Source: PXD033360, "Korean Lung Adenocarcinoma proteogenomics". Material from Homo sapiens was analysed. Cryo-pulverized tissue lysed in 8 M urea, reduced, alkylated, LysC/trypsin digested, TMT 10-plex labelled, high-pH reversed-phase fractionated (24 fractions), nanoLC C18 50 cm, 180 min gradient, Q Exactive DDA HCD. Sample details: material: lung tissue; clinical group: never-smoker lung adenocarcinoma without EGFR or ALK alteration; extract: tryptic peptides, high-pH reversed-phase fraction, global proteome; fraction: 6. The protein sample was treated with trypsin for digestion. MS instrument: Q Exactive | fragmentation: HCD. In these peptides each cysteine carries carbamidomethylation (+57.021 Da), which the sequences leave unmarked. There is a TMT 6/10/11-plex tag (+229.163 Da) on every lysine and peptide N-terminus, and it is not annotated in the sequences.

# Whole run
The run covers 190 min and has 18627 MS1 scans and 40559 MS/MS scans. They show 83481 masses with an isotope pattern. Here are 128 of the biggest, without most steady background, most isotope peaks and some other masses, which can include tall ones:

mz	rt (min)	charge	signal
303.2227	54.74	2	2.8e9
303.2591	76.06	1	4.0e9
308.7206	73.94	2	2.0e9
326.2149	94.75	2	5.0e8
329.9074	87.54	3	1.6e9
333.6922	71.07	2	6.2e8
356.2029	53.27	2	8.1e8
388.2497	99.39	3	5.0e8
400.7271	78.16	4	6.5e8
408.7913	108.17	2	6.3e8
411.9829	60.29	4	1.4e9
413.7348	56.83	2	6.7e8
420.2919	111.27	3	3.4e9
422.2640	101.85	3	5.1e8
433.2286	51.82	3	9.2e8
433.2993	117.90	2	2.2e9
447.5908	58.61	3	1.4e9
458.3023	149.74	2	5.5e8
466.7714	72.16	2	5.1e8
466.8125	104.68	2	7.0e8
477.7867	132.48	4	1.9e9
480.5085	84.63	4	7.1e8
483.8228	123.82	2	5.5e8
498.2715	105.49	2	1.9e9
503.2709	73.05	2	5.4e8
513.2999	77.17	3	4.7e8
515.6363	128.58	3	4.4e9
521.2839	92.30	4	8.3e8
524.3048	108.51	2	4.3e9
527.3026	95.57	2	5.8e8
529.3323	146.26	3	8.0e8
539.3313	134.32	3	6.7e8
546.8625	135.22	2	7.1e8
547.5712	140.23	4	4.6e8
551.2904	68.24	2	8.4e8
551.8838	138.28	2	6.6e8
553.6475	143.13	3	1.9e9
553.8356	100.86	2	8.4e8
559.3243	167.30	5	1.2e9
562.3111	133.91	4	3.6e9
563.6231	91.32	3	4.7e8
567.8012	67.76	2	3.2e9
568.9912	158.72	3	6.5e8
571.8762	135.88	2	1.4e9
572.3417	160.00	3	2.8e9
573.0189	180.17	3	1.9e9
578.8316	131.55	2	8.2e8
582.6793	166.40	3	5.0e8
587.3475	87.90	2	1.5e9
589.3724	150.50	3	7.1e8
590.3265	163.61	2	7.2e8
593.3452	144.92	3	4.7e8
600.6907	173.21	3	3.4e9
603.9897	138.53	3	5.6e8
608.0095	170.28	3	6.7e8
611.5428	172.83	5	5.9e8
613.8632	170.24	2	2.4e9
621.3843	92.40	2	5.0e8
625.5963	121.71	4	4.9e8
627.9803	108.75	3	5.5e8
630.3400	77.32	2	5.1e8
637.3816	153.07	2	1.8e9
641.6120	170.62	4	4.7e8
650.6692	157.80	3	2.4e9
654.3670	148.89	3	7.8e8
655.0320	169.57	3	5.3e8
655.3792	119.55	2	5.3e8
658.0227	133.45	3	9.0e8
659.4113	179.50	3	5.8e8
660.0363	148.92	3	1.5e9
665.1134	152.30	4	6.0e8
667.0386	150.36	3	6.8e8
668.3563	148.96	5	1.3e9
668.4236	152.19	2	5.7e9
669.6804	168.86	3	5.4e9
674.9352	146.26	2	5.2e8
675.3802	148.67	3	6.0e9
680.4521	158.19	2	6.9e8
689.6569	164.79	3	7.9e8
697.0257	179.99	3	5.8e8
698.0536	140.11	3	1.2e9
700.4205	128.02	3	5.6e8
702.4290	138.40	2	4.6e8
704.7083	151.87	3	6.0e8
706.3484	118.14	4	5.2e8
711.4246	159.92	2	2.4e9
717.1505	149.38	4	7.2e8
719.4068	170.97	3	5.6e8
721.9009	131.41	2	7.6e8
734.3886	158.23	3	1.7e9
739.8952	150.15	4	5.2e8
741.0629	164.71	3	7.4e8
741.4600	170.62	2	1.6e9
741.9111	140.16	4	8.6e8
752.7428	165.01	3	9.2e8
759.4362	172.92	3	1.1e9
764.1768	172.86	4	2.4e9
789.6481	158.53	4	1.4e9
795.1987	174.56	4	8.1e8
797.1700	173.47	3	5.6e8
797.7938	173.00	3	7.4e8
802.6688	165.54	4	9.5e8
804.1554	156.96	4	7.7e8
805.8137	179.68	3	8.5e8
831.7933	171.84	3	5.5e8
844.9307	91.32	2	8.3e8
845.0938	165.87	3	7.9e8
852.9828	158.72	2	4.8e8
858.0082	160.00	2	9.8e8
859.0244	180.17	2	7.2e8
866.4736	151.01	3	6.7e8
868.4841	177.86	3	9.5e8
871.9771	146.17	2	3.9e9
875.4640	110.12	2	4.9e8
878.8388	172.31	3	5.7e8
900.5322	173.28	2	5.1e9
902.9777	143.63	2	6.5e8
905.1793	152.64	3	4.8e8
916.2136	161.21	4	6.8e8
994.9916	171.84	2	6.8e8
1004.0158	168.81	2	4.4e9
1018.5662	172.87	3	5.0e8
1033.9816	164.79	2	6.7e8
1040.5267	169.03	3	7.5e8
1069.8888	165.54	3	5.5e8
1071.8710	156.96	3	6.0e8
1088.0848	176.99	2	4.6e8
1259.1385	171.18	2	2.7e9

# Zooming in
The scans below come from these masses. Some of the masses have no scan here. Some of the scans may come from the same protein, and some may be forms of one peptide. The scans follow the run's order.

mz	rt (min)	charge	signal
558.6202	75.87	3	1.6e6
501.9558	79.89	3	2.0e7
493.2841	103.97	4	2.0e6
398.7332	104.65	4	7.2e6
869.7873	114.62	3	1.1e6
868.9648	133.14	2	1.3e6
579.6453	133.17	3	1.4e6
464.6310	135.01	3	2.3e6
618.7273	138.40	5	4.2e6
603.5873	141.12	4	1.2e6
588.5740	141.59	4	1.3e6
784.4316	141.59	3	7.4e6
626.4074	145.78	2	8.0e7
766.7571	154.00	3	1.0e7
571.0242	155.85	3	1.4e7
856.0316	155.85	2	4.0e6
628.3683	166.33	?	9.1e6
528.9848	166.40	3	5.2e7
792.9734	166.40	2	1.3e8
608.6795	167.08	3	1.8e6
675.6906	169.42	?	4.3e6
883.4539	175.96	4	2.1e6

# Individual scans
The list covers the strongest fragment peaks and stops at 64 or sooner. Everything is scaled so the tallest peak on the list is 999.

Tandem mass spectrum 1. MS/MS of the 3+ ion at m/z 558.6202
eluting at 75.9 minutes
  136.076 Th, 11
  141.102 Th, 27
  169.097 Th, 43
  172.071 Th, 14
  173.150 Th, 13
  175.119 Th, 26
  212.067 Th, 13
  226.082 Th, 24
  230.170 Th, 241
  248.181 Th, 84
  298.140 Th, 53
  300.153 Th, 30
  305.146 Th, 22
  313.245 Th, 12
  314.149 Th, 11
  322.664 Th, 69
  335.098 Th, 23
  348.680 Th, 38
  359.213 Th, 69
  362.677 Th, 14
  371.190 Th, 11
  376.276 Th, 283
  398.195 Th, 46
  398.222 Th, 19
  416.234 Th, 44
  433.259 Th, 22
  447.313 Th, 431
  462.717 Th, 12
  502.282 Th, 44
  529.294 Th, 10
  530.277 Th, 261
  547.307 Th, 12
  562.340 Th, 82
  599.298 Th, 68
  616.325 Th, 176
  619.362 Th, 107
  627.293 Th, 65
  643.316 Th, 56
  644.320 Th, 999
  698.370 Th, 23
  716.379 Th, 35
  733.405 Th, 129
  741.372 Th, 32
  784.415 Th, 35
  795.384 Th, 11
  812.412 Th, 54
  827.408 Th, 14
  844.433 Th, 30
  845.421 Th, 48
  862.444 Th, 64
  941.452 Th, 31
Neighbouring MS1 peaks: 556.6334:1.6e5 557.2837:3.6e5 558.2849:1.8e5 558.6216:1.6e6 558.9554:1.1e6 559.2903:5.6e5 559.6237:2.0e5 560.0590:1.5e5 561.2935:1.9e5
Proposed peptides:
1. EGNNPAENGDAK (0.99)
Assigned peaks:
m/z 644.320: b4+
m/z 447.313: y2+
m/z 376.276: y1+
m/z 530.277: b3+
m/z 230.170: intact tag
m/z 616.325: a4+
m/z 733.405: y5+
m/z 619.362: y4+
m/z 562.340: y3+
m/z 359.213: b1+
m/z 627.293: b4-NH3+
m/z 862.444: y6+
m/z 812.412: b6+
m/z 298.140: internal-PAE
m/z 845.421: y6-NH3+
m/z 416.234: b2+
m/z 502.282: a3+
m/z 169.097: internal-PA
m/z 716.379: y5-NH3+
m/z 784.415: a6+
m/z 741.372: b5+
m/z 941.452: b7+
m/z 844.433: y6-H2O+
m/z 141.102: internal-PA-CO
m/z 398.222: b2-H2O+
m/z 172.071: internal-GN
m/z 795.384: b6-NH3+

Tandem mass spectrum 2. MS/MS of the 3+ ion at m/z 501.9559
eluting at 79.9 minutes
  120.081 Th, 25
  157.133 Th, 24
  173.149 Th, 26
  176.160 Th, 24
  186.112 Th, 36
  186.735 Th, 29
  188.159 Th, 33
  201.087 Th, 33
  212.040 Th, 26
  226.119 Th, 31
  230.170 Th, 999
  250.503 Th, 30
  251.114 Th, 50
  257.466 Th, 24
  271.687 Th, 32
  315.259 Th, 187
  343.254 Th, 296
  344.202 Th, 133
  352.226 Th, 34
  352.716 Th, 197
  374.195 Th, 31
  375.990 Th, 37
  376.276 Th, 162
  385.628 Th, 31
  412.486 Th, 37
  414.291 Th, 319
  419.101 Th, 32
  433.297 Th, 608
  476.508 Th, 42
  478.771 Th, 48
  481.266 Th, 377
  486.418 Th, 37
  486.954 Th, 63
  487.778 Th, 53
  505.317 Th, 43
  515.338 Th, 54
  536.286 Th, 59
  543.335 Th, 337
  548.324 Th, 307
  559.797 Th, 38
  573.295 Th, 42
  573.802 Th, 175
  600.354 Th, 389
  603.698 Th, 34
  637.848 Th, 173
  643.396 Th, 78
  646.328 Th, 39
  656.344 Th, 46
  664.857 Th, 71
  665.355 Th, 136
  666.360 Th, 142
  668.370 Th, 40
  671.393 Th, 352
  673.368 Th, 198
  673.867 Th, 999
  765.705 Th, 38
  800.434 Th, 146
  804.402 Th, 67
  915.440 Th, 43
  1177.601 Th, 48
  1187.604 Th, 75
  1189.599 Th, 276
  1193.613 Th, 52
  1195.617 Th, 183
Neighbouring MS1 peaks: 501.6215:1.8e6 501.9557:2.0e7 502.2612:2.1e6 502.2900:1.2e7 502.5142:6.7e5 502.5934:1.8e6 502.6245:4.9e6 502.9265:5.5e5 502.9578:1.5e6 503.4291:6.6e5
Proposed peptides:
1. LAEGAERDGK (0.99)
Assigned peaks:
m/z 230.170: intact tag
m/z 433.297: y2+
m/z 600.354: b4+
m/z 481.266: y7++
m/z 671.393: b5+
m/z 543.335: b3+
m/z 414.291: b2+
m/z 548.324: y3+
m/z 343.254: b1+
m/z 352.716: y4++
m/z 315.259: a1+
m/z 376.276: y1+
m/z 800.434: b6+
m/z 344.202: y4-NH3++
m/z 643.396: a5+
m/z 536.286: b8++
m/z 515.338: a3+
m/z 478.771: b7++
m/z 201.087: internal-AE

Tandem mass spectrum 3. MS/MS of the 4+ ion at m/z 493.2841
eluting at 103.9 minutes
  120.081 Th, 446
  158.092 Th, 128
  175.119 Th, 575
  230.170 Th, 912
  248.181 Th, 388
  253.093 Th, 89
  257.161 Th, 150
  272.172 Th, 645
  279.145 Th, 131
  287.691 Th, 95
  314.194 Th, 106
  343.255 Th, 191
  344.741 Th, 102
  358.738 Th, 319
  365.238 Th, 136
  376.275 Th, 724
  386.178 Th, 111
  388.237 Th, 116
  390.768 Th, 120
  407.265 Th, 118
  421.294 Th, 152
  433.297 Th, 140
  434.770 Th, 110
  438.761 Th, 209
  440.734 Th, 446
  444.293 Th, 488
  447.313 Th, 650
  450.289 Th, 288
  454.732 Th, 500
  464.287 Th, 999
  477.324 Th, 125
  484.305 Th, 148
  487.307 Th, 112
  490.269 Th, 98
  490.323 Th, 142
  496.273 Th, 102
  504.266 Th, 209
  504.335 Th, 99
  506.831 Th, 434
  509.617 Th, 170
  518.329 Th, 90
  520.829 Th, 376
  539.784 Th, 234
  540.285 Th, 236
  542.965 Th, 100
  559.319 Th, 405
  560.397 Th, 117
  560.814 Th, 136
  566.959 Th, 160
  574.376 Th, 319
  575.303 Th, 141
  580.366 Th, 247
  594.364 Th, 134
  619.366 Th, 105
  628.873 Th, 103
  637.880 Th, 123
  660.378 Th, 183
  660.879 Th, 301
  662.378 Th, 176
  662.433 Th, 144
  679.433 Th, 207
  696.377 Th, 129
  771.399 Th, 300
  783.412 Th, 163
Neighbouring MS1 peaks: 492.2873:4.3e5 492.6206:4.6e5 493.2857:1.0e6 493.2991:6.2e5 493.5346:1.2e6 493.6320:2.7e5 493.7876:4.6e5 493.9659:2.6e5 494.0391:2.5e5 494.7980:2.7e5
Proposed peptides:
1. KEPNLFSHDAVVR (0.99)
Assigned peaks:
m/z 464.287: b4++
m/z 230.170: intact tag
m/z 175.119: y1+
m/z 444.293: y4+
m/z 120.081: immonium F
m/z 559.319: y5+
m/z 520.829: b5++
m/z 358.738: b2++
m/z 509.617: b9+++
m/z 783.412: y7+
m/z 257.161: y2-NH3+
m/z 594.364: b6++
m/z 696.377: y6+
m/z 158.092: y1-NH3+
m/z 637.880: b7++
m/z 407.265: b3++
m/z 628.873: b7-H2O++

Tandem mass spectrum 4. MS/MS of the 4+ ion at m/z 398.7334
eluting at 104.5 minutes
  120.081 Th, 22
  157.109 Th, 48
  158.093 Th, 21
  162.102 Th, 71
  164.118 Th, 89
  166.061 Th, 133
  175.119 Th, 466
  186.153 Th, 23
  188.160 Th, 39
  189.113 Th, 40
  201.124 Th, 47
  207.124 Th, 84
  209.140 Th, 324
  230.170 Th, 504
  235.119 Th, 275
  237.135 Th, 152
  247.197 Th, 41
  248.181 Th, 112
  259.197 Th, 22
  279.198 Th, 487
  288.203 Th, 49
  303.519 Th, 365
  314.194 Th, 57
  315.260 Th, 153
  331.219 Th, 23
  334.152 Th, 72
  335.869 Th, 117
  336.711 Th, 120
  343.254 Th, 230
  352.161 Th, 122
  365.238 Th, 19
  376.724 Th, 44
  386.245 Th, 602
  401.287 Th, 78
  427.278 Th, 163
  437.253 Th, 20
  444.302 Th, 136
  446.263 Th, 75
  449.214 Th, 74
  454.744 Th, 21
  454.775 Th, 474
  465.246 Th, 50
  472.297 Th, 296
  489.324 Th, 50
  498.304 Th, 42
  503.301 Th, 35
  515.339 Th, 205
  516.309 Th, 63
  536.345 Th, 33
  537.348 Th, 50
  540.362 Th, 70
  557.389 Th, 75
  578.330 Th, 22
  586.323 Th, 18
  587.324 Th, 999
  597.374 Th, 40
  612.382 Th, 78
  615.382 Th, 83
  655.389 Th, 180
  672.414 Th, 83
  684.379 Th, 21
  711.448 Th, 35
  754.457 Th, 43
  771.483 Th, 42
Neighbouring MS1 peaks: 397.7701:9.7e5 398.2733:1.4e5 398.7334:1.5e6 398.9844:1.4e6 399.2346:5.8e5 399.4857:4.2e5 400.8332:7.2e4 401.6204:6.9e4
Proposed peptides:
1. LEDPHVDIIRR (0.99)
Assigned peaks:
m/z 587.324: b3+
m/z 386.245: y6++
m/z 230.170: intact tag
m/z 279.198: y4++
m/z 454.775: y7++
m/z 175.119: y1+
m/z 303.519: y7+++
m/z 209.140: internal-HV-CO
m/z 472.297: b2+
m/z 235.119: internal-PH
m/z 343.254: b1+
m/z 655.389: y5-NH3+
m/z 427.278: y3-NH3+
m/z 315.260: a1+
m/z 237.135: internal-HV
m/z 444.302: y3+
m/z 352.161: internal-HVD
m/z 336.711: y5++
m/z 335.869: y8+++
m/z 207.124: internal-PH-CO
m/z 672.414: y5+
m/z 557.389: y4+
m/z 446.263: y7-NH3++
m/z 449.214: internal-DPHV
m/z 540.362: y4-NH3+
m/z 314.194: y2-NH3+
m/z 465.246: internal-HVDI
m/z 157.109: y1-H2O+
m/z 754.457: y6-NH3+
m/z 771.483: y6+
m/z 498.304: internal-DIIR
m/z 503.301: y8++
m/z 331.219: y2+
m/z 684.379: b4+
m/z 158.093: y1-NH3+

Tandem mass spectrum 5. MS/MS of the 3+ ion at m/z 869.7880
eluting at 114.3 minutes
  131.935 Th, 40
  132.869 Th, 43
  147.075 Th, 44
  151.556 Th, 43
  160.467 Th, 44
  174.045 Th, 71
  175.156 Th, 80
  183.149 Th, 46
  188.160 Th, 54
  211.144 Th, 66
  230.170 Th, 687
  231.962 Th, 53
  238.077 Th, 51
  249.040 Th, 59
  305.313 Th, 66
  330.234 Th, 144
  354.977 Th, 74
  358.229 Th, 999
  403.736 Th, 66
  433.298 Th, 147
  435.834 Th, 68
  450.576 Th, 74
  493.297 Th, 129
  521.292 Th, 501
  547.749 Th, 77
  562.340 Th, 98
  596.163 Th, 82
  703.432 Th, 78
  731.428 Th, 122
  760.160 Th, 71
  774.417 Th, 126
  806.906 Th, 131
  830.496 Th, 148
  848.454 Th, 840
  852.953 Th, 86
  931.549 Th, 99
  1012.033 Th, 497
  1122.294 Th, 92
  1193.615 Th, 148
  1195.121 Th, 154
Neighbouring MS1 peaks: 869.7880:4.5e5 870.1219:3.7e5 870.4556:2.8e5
Proposed peptides:
1. QYPLVTPNEERNVM(ox)EEGK (0.90)
Assigned peaks:
m/z 358.229: b1+
m/z 848.454: precursor-CH4SO+++
m/z 230.170: intact tag
m/z 521.292: b2+
m/z 830.496: b5+
m/z 433.298: y2+
m/z 330.234: a1+
m/z 493.297: a2+
m/z 774.417: y5-CH4SO+
m/z 731.428: b4+
m/z 931.549: b6+
m/z 562.340: y3+
m/z 703.432: a4+

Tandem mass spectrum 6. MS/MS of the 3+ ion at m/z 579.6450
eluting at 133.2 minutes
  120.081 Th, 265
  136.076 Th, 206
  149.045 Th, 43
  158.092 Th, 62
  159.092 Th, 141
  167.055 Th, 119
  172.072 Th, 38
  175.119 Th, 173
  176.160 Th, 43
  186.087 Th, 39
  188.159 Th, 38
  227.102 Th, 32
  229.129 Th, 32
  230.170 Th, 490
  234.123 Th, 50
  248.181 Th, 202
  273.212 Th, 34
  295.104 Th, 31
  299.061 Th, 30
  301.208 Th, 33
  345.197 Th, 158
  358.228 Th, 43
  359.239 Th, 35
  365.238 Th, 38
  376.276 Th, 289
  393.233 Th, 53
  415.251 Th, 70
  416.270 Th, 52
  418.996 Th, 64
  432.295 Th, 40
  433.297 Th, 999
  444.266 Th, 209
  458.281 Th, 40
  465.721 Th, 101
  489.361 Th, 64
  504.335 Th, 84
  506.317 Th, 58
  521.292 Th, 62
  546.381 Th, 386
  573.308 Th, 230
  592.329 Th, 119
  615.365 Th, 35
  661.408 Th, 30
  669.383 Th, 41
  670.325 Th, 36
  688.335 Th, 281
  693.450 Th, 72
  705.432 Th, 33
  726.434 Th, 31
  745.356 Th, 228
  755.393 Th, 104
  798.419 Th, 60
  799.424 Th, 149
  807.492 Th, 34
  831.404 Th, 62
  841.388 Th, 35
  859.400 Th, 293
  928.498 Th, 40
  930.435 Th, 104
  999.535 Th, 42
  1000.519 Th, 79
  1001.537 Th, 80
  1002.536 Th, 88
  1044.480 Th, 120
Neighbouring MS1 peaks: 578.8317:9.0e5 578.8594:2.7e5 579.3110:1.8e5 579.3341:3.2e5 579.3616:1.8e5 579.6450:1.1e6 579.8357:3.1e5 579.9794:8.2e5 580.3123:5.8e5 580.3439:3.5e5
Proposed peptides:
1. DVEDGNANFLGK (0.99)
Assigned peaks:
m/z 433.297: y2+
m/z 230.170: intact tag
m/z 546.381: y3+
m/z 859.400: b6+
m/z 376.276: y1+
m/z 688.335: b4+
m/z 120.081: immonium F
m/z 573.308: b3+
m/z 745.356: b5+
m/z 444.266: b2+
m/z 345.197: b1+
m/z 1044.480: b8+
m/z 930.435: b7+
m/z 693.450: y4+
m/z 831.404: a6+
m/z 158.092: internal-NA-CO
m/z 416.270: a2+
m/z 186.087: internal-NA
m/z 172.072: internal-GN
m/z 670.325: b4-H2O+
m/z 841.388: b6-H2O+
m/z 807.492: y5+

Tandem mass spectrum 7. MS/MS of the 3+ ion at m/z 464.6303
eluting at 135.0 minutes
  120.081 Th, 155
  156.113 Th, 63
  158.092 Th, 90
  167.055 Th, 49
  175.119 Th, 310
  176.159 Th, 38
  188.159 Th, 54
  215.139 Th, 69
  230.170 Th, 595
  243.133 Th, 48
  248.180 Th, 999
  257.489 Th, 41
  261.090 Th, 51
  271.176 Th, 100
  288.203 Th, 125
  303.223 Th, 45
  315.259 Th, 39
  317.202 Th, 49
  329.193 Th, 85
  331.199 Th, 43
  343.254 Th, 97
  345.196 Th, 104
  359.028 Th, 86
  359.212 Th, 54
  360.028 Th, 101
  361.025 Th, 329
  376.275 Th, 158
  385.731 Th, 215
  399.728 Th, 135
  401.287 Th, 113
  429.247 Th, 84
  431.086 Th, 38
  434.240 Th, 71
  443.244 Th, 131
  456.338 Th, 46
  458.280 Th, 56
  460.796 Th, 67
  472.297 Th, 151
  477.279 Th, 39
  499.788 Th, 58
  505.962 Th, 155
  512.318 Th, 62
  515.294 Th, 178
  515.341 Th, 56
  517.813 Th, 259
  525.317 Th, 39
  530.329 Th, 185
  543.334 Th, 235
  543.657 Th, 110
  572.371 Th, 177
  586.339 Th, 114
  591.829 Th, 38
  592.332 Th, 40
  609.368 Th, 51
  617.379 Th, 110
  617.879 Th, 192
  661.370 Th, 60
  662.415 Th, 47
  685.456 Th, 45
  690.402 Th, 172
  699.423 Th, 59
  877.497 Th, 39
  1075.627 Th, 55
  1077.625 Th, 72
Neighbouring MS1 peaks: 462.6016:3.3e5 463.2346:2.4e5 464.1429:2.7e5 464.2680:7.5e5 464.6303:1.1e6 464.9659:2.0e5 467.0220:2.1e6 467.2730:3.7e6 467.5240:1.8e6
Proposed peptides:
1. LEAFLGRK (0.99)
Assigned peaks:
m/z 230.170: intact tag
m/z 543.334: b3+
m/z 572.371: y3-NH3+
m/z 690.402: b4+
m/z 376.275: y1+
m/z 120.081: immonium F
m/z 472.297: b2+
m/z 343.254: b1+
m/z 460.796: y6++
m/z 515.341: a3+
m/z 685.456: y4-NH3+
m/z 525.317: y7++
m/z 315.259: a1+

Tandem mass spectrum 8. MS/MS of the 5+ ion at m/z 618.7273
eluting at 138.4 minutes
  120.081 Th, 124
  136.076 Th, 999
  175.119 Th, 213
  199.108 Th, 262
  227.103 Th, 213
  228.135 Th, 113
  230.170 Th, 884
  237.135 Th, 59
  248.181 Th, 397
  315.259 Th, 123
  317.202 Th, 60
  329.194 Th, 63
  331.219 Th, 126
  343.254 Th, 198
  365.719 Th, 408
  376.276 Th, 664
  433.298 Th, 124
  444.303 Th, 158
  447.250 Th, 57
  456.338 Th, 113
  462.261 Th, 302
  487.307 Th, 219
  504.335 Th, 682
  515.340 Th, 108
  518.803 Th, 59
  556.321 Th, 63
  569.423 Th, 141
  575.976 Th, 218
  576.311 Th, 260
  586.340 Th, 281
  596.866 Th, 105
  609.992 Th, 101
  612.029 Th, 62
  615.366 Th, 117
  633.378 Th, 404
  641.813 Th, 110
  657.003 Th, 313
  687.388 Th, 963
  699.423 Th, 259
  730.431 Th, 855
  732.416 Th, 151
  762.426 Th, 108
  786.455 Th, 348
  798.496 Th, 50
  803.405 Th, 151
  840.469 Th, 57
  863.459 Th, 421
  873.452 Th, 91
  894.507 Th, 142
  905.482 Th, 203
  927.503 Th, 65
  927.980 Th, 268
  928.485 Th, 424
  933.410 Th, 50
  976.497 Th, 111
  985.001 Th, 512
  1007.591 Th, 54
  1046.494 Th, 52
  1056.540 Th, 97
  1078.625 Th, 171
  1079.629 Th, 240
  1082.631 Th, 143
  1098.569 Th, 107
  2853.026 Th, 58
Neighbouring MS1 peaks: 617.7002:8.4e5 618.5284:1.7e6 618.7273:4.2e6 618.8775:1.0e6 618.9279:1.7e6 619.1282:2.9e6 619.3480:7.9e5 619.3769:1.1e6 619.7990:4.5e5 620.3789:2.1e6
Proposed peptides:
1. TLAGDVHIVRGDFDENLNYPEQK at M+1 (0.99)
Assigned peaks:
m/z 136.076: immonium Y
m/z 687.388: b5+
m/z 230.170: intact tag
m/z 730.431: y4+
m/z 504.335: y2+
m/z 376.276: y1+
m/z 985.001: b16++
m/z 928.485: b15++ iso1
m/z 863.459: b14++
m/z 365.719: y4++
m/z 633.378: y3+
m/z 786.455: b6+
m/z 657.003: b16+++
m/z 462.261: b7++
m/z 927.980: b15++
m/z 199.108: internal-PE-CO
m/z 576.311: b14+++ iso1
m/z 487.307: y2-NH3+
m/z 575.976: b14+++
m/z 227.103: internal-PE
m/z 444.303: b2+
m/z 732.416: b12++
m/z 331.219: b1+
m/z 120.081: immonium F
m/z 615.366: y3-H2O+
m/z 228.135: internal-NL
m/z 976.497: b16-NH3++
m/z 515.340: b3+
m/z 1098.569: b18++
m/z 518.803: b8++
m/z 237.135: internal-VH
m/z 447.250: y5++

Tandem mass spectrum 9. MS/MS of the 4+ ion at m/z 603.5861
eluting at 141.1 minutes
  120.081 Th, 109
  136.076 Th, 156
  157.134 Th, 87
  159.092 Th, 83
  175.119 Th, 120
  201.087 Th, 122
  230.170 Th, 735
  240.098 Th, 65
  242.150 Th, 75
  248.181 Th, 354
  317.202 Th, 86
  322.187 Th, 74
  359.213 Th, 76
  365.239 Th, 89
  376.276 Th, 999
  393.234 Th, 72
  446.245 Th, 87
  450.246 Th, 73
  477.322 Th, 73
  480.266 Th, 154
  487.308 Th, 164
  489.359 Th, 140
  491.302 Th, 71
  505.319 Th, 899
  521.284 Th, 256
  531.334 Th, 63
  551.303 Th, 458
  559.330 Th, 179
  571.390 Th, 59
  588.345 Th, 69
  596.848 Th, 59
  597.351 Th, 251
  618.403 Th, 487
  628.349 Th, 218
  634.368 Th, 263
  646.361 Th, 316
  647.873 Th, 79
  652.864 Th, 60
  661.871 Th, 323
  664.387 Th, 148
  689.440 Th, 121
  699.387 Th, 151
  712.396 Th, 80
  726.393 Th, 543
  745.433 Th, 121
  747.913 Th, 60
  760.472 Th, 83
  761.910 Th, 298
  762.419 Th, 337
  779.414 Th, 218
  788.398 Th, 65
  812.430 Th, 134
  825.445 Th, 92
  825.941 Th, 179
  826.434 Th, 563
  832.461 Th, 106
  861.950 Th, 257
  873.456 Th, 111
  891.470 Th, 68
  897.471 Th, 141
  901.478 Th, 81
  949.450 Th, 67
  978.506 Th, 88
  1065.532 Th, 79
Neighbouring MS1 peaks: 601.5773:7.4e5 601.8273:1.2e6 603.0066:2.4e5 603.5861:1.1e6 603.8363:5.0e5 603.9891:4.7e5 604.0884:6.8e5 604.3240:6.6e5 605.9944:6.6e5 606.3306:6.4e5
Proposed peptides:
1. SYALDGKEEAEAALEK (0.99)
Assigned peaks:
m/z 376.276: y1+
m/z 505.319: y2+
m/z 230.170: intact tag
m/z 826.434: b11++
m/z 726.393: b9++
m/z 618.403: y3+
m/z 551.303: b3+
m/z 661.871: b8++
m/z 761.910: b10++
m/z 861.950: b12++
m/z 597.351: b7++
m/z 779.414: b5+
m/z 487.308: y2-H2O+
m/z 136.076: immonium Y
m/z 480.266: b2+
m/z 664.387: b4+
m/z 897.471: b13++
m/z 201.087: internal-EA
m/z 689.440: y4+
m/z 317.202: b1+
m/z 760.472: y5+
m/z 588.345: b7-H2O++
m/z 652.864: b8-H2O++

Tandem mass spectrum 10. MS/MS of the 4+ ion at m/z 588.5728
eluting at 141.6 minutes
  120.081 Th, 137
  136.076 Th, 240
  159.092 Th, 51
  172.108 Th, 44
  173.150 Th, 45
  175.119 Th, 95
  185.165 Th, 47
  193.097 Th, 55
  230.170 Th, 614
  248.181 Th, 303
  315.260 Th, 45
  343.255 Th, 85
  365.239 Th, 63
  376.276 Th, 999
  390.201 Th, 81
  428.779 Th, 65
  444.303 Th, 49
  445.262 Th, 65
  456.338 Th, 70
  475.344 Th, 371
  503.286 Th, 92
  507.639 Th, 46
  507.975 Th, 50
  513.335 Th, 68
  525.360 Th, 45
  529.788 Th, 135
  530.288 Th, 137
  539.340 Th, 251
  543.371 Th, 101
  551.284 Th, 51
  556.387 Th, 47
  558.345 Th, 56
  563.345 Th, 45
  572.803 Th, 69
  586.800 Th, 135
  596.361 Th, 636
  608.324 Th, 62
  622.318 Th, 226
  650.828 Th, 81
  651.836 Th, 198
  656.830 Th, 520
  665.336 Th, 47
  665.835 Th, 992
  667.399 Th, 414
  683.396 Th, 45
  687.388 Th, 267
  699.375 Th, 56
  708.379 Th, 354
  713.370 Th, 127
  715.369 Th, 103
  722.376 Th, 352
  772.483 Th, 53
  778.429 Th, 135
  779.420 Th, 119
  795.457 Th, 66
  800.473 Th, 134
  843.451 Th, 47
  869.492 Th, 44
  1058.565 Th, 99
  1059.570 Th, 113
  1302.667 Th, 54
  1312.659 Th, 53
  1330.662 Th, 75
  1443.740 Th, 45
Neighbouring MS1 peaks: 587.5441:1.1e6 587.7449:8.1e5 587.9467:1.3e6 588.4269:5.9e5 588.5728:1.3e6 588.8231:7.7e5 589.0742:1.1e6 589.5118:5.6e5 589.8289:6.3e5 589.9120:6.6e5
Proposed peptides:
1. CLPDRETAASLLQAGYK (0.99)
Assigned peaks:
m/z 376.276: y1+
m/z 665.835: b10++
m/z 596.361: y3+
m/z 230.170: intact tag
m/z 656.830: b10-H2O++
m/z 667.399: y4+
m/z 722.376: b11++
m/z 539.340: y2+
m/z 136.076: immonium Y
m/z 622.318: b9++
m/z 586.800: b8++
m/z 778.429: y5-NH3+
m/z 713.370: b11-H2O++
m/z 715.369: b4+
m/z 503.286: b2+
m/z 390.201: b1+
m/z 1330.662: b10+
m/z 795.457: y5+
m/z 1302.667: a10+
m/z 1312.659: b10-H2O+
m/z 551.284: b7++
m/z 1443.740: b11+

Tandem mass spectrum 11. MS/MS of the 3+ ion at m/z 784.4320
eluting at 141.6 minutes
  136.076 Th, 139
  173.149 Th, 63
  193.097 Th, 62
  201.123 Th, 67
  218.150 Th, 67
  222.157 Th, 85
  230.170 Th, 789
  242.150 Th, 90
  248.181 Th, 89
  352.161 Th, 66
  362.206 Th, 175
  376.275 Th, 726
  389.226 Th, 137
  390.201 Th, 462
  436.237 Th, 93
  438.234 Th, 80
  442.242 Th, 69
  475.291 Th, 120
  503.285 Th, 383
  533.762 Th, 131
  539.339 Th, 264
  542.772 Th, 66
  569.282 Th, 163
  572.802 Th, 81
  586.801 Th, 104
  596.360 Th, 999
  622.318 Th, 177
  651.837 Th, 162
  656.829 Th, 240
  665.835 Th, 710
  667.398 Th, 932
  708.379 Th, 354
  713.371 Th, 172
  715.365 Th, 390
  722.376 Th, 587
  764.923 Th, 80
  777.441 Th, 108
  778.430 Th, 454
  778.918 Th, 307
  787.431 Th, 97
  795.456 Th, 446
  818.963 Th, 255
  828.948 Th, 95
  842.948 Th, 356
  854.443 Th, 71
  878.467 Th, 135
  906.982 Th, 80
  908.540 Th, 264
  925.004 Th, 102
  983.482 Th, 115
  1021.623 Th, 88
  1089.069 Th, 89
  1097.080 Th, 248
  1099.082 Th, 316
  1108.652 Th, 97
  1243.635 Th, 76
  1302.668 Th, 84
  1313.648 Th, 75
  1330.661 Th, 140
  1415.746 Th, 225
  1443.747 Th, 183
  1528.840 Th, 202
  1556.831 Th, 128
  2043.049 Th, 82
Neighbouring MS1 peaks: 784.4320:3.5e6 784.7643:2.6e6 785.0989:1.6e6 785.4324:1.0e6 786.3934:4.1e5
Same neutral mass as scan 10, at another charge and at about the same time. The peaks in common include that scan's b10++, b11+, b11++, y1+, y2+, y3+, y4+ and y5+.
Proposed peptides:
1. CLPDRETAASLLQAGYK (0.99)
Assigned peaks:
m/z 596.360: y3+
m/z 667.398: y4+
m/z 230.170: intact tag
m/z 376.275: y1+
m/z 665.835: b10++
m/z 722.376: b11++
m/z 390.201: b1+
m/z 778.430: precursor-H2O+++
m/z 795.456: y5+
m/z 715.365: b4+
m/z 503.285: b2+
m/z 842.948: b13++
m/z 778.918: b12++
m/z 908.540: y6+
m/z 539.339: y2+
m/z 818.963: y13++
m/z 656.829: b10-H2O++
m/z 1415.746: a11+
m/z 1528.840: a12+
m/z 1443.747: b11+
m/z 622.318: b9++
m/z 362.206: a1+
m/z 713.371: b11-H2O++
m/z 1330.661: b10+
m/z 136.076: immonium Y
m/z 878.467: b14++
m/z 1556.831: b12+
m/z 475.291: a2+
m/z 983.482: b6-NH3+
m/z 586.801: b8++
m/z 925.004: y15++
m/z 1108.652: y8+
m/z 436.237: b5++
m/z 242.150: internal-LQ
m/z 1021.623: y7+
m/z 1302.668: a10+
m/z 906.982: b15++
m/z 1243.635: b9+
m/z 854.443: b5-NH3+
m/z 201.123: internal-SL
m/z 542.772: b7-NH3++

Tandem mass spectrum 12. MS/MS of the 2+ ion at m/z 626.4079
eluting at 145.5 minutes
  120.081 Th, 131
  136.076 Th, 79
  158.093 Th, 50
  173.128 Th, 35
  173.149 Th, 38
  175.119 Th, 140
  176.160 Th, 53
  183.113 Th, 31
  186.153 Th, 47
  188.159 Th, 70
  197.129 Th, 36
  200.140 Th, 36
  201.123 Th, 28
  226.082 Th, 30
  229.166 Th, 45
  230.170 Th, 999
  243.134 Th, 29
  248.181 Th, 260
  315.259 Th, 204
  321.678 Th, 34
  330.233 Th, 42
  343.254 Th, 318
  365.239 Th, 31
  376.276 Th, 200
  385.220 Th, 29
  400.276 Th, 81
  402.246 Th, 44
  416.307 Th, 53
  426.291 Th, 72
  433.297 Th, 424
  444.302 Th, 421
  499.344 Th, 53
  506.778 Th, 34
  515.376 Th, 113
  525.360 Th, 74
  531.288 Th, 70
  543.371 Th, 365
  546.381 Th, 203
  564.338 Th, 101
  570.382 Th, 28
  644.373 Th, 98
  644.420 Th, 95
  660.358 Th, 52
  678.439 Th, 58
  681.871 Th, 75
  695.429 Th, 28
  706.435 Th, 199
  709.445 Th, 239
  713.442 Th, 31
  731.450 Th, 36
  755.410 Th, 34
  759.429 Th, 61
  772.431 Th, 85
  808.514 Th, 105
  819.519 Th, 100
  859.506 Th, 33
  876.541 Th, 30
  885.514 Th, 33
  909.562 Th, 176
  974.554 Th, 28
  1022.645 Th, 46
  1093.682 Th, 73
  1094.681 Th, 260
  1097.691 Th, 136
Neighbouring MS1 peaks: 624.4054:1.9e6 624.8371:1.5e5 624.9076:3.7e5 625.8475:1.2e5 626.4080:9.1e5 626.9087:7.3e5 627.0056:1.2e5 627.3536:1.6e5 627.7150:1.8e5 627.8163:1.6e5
Proposed peptides:
1. LTVYLGK (0.99)
Assigned peaks:
m/z 230.170: intact tag
m/z 433.297: y2+
m/z 444.302: b2+
m/z 543.371: b3+
m/z 343.254: b1+
m/z 709.445: y4+
m/z 315.259: a1+
m/z 546.381: y3+
m/z 376.276: y1+
m/z 706.435: b4+
m/z 909.562: y6+
m/z 515.376: a3+
m/z 808.514: y5+
m/z 819.519: b5+
m/z 136.076: immonium Y
m/z 525.360: b3-H2O+
m/z 426.291: b2-H2O+
m/z 678.439: a4+
m/z 416.307: a2+
m/z 173.128: internal-TV-CO
m/z 183.113: internal-TV-H2O
m/z 876.541: b6+
m/z 201.123: internal-TV

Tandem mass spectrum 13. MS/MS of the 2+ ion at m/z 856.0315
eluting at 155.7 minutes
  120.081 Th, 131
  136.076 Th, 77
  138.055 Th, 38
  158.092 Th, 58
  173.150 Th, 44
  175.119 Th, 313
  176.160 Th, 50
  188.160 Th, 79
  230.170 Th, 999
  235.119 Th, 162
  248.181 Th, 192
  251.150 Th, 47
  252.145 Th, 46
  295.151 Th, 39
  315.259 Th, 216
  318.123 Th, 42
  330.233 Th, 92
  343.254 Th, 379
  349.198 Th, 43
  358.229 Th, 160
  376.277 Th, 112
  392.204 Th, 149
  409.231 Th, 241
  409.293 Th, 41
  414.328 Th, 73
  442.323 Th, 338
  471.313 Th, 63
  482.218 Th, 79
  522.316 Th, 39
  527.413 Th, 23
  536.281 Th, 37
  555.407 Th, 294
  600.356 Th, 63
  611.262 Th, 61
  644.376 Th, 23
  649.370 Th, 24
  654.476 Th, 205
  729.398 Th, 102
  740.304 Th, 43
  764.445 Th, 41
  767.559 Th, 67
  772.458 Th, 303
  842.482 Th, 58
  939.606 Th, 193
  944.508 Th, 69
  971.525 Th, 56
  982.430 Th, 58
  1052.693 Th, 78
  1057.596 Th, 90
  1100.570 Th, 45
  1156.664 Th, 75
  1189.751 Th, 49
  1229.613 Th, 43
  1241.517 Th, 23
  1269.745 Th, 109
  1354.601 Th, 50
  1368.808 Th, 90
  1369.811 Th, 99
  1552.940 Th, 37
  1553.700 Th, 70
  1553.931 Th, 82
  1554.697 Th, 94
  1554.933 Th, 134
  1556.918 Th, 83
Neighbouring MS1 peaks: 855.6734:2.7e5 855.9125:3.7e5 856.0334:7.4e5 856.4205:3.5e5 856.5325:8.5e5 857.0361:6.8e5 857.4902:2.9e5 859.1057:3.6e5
Proposed peptides:
1. LVLVLGDLHIPHR (0.99)
Assigned peaks:
m/z 230.170: intact tag
m/z 343.254: b1+
m/z 442.323: b2+
m/z 175.119: y1+
m/z 772.458: y6+
m/z 555.407: b3+
m/z 409.231: y3+
m/z 315.259: a1+
m/z 654.476: b4+
m/z 939.606: b7+
m/z 235.119: internal-PH
m/z 392.204: y3-NH3+
m/z 1269.745: y11+
m/z 1369.811: y12+ iso1
m/z 1368.808: y12+
m/z 1057.596: y9+
m/z 1052.693: b8+
m/z 1156.664: y10+
m/z 414.328: a2+
m/z 944.508: y8+
m/z 767.559: b5+
m/z 158.092: y1-NH3+
m/z 1189.751: b9+
m/z 251.150: internal-LH
m/z 295.151: y2-NH3+
m/z 522.316: y4+
m/z 527.413: a3+
Probably mixed in: QLEELEEEFCR [z=2] - b2+ 471.313, y3+ 482.218, b3+ 600.356, y4+ 611.262, b4+ 729.398, y5+ 740.304, b5+ 842.482, b6+ 971.525, y7+ 982.430, b7+ 1100.570, b8+ 1229.613

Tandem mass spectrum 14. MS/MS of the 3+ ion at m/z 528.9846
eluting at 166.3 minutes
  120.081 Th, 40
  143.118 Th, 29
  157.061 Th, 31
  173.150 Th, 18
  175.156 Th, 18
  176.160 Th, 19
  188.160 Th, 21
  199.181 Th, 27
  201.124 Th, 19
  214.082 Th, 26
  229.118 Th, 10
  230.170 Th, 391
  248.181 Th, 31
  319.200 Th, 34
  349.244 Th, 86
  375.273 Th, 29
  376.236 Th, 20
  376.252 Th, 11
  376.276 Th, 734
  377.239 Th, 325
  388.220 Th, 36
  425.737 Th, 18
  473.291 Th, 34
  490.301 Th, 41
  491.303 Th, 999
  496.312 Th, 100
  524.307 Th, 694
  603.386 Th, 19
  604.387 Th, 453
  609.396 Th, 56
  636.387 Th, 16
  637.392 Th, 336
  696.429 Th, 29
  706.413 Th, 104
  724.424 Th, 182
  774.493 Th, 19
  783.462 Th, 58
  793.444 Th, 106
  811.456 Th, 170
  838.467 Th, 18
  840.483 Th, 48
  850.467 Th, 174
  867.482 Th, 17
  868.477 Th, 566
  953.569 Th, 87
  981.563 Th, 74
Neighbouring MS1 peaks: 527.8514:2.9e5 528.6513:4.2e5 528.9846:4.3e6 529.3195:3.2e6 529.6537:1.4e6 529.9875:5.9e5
Proposed peptides:
1. FFLSSGLIDK (0.99)
Assigned peaks:
m/z 491.303: y2+
m/z 376.276: y1+
m/z 524.307: b2+
m/z 868.477: b6+
m/z 604.387: y3+
m/z 230.170: intact tag
m/z 637.392: b3+
m/z 377.239: b1+
m/z 724.424: b4+
m/z 850.467: b6-H2O+
m/z 811.456: b5+
m/z 793.444: b5-H2O+
m/z 706.413: b4-H2O+
m/z 496.312: a2+
m/z 953.569: a7+
m/z 349.244: a1+
m/z 981.563: b7+
m/z 783.462: a5+
m/z 609.396: a3+
m/z 840.483: a6+
m/z 120.081: immonium F
m/z 473.291: y2-H2O+
m/z 696.429: a4+
m/z 774.493: y5+
m/z 201.124: internal-LS
m/z 229.118: internal-ID

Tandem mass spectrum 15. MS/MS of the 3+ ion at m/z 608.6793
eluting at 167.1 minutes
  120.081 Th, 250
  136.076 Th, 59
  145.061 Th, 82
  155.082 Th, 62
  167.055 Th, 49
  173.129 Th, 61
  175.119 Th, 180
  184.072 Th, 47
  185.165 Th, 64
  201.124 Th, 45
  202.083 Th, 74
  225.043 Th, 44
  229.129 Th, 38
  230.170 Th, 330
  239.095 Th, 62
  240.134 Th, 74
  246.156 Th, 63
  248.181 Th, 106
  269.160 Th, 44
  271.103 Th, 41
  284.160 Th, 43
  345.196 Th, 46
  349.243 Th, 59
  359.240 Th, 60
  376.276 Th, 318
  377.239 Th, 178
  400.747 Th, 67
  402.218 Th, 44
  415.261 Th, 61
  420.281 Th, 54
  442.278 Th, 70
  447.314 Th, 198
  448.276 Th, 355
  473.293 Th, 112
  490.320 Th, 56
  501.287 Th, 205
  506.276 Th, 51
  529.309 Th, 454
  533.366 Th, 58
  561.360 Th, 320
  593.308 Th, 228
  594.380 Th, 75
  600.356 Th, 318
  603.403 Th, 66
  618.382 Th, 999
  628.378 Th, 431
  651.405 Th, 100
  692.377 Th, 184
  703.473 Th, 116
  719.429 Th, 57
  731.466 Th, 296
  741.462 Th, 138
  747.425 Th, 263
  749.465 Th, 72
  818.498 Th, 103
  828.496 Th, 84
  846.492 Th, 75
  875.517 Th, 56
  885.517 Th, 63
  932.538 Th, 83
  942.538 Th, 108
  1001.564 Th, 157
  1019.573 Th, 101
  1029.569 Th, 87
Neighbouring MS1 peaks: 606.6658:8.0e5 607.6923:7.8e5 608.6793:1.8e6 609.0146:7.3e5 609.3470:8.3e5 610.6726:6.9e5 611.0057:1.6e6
Proposed peptides:
1. FALGLSGGSLVSM(ox)LAR (0.99)
Assigned peaks:
m/z 618.382: b4+
m/z 529.309: y5-CH4SO+
m/z 628.378: y6-CH4SO+
m/z 448.276: b2+
m/z 230.170: intact tag
m/z 561.360: b3+
m/z 731.466: b5+
m/z 120.081: immonium F
m/z 593.308: y5+
m/z 692.377: y6+
m/z 175.119: y1+
m/z 377.239: b1+
m/z 1001.564: b9-H2O+
m/z 741.462: y7-CH4SO+
m/z 703.473: a5+
m/z 942.538: y10-CH4SO+
m/z 818.498: b6+
m/z 1019.573: b9+
m/z 1029.569: y11-CH4SO+
m/z 828.496: y8-CH4SO+
m/z 932.538: b8+
m/z 145.061: internal-SG
m/z 202.083: internal-SGG
m/z 442.278: y4-CH4SO+
m/z 246.156: y2+
m/z 885.517: y9-CH4SO+
m/z 173.129: internal-LS-CO
m/z 359.240: y3+
m/z 349.243: a1+
m/z 533.366: a3+
m/z 875.517: b7+
m/z 420.281: a2+
m/z 506.276: y4+
m/z 184.072: internal-SGG-H2O
m/z 201.124: internal-LS
m/z 229.129: y2-NH3+

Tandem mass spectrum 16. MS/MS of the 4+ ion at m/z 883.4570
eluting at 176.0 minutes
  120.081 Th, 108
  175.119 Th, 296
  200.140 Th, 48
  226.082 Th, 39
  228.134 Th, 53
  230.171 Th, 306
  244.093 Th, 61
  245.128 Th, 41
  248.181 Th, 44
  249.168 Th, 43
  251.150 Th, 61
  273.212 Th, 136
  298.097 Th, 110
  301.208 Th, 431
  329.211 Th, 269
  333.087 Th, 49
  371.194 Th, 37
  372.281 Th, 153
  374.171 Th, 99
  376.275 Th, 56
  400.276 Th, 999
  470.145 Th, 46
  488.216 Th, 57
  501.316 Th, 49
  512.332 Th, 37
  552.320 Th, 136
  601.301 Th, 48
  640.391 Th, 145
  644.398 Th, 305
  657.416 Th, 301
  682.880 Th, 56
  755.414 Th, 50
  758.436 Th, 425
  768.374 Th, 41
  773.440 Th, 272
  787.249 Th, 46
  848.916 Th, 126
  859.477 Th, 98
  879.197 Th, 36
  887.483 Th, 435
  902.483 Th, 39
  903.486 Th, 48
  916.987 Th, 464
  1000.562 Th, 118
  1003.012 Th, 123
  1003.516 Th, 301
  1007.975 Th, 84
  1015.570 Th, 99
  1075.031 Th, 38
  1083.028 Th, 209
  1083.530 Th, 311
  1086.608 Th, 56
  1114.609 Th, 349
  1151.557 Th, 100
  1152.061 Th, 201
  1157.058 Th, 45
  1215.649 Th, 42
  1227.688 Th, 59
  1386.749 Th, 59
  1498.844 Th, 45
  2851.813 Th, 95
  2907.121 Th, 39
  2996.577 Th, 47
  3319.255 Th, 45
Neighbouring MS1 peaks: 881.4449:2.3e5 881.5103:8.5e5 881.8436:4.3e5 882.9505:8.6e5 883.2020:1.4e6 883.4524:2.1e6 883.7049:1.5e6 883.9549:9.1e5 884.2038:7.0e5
Proposed peptides:
1. AVPFENLNIHCGDAMDLGLEAIFDQVVRR at M+2 (0.99)
Assigned peaks:
m/z 400.276: b2+
m/z 916.987: y16++
m/z 887.483: b6+
m/z 301.208: b1+
m/z 758.436: y13++
m/z 1114.609: b8+
m/z 1083.530: y19++ iso1
m/z 230.171: intact tag
m/z 644.398: b4+
m/z 657.416: y5+
m/z 1003.516: y18++ iso1
m/z 175.119: y1+
m/z 773.440: b5+
m/z 329.211: y5++
m/z 1083.028: y19++
m/z 1152.061: y20++ iso1
m/z 372.281: a2+
m/z 640.391: y5-NH3+
m/z 273.212: a1+
m/z 552.320: y9++
m/z 848.916: b13++
m/z 1003.012: y18++
m/z 1000.562: b7+
m/z 298.097: internal-HC
m/z 120.081: immonium F
m/z 1151.557: y20++
m/z 1015.570: y8-NH3+
m/z 374.171: internal-PFE
m/z 244.093: internal-EN
m/z 251.150: internal-IH
m/z 1227.688: b9+
m/z 488.216: internal-PFEN
m/z 682.880: b10++
m/z 1086.608: y9-NH3+
m/z 228.134: internal-NL
m/z 333.087: internal-CGD
m/z 903.486: y7-NH3+ iso1
m/z 200.140: internal-NL-CO
m/z 601.301: internal-PFENL
m/z 470.145: internal-HCGD
m/z 1498.844: y13-NH3+
m/z 1215.649: y10-NH3+
m/z 245.128: internal-PF
m/z 902.483: y7-NH3+
m/z 226.082: internal-EN-H2O
m/z 371.194: internal-GLEA
m/z 512.332: y4-NH3+

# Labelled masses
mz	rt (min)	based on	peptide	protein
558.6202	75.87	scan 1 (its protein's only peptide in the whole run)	EGNNPAENGDAK	HMGN2 (rests on one peptide)
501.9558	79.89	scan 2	LAEGAERDGK	COPB2
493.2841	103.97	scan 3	KEPNLFSHDAVVR	REL
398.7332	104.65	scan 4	LEDPHVDIIRR	TMEM43
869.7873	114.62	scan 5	QYPLVTPNEERNVM(ox)EEGK	COPB2
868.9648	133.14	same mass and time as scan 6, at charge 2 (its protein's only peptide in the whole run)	DVEDGNANFLGK	GUCY1A1 (rests on one peptide)
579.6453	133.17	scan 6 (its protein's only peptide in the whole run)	DVEDGNANFLGK	GUCY1A1 (rests on one peptide)
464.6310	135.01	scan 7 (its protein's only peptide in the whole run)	LEAFLGRK	SENP8 (rests on one peptide)
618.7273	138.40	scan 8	TLAGDVHIVRGDFDENLNYPEQK at M+1	VPS29
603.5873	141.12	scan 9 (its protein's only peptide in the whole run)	SYALDGKEEAEAALEK	RMDN3 (rests on one peptide)
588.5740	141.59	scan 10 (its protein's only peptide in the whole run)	CLPDRETAASLLQAGYK	F2 (rests on one peptide)
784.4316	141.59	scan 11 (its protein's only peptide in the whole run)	CLPDRETAASLLQAGYK	F2 (rests on one peptide)
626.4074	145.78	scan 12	LTVYLGK	ARRB1 (or a close relative)
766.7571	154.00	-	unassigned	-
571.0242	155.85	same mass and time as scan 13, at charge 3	LVLVLGDLHIPHR	VPS29
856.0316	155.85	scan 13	LVLVLGDLHIPHR	VPS29
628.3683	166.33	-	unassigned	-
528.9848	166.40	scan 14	FFLSSGLIDK	TMEM43
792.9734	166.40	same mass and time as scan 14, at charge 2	FFLSSGLIDK	TMEM43
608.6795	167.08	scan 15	FALGLSGGSLVSM(ox)LAR	PGLS
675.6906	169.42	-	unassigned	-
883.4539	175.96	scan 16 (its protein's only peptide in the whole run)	AVPFENLNIHCGDAMDLGLEAIFDQVVRR at M+2	NAT1 (rests on one peptide)

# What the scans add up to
- Scans 2 and 5: 2 peptides of Coatomer subunit beta' (COPB2, P35606). These scans cover residues 715-724 and 823-840 of its 906 residues.
- Scans 4 and 14: 2 peptides of Transmembrane protein 43 (TMEM43, Q9BTV4). These scans cover residues 190-199 and 211-221 of its 400 residues.
- Scans 8 and 13: 2 peptides of Vacuolar protein sorting-associated protein 29 (VPS29, Q9UBQ0). These scans cover residues 2-14 and 51-73 of its 182 residues.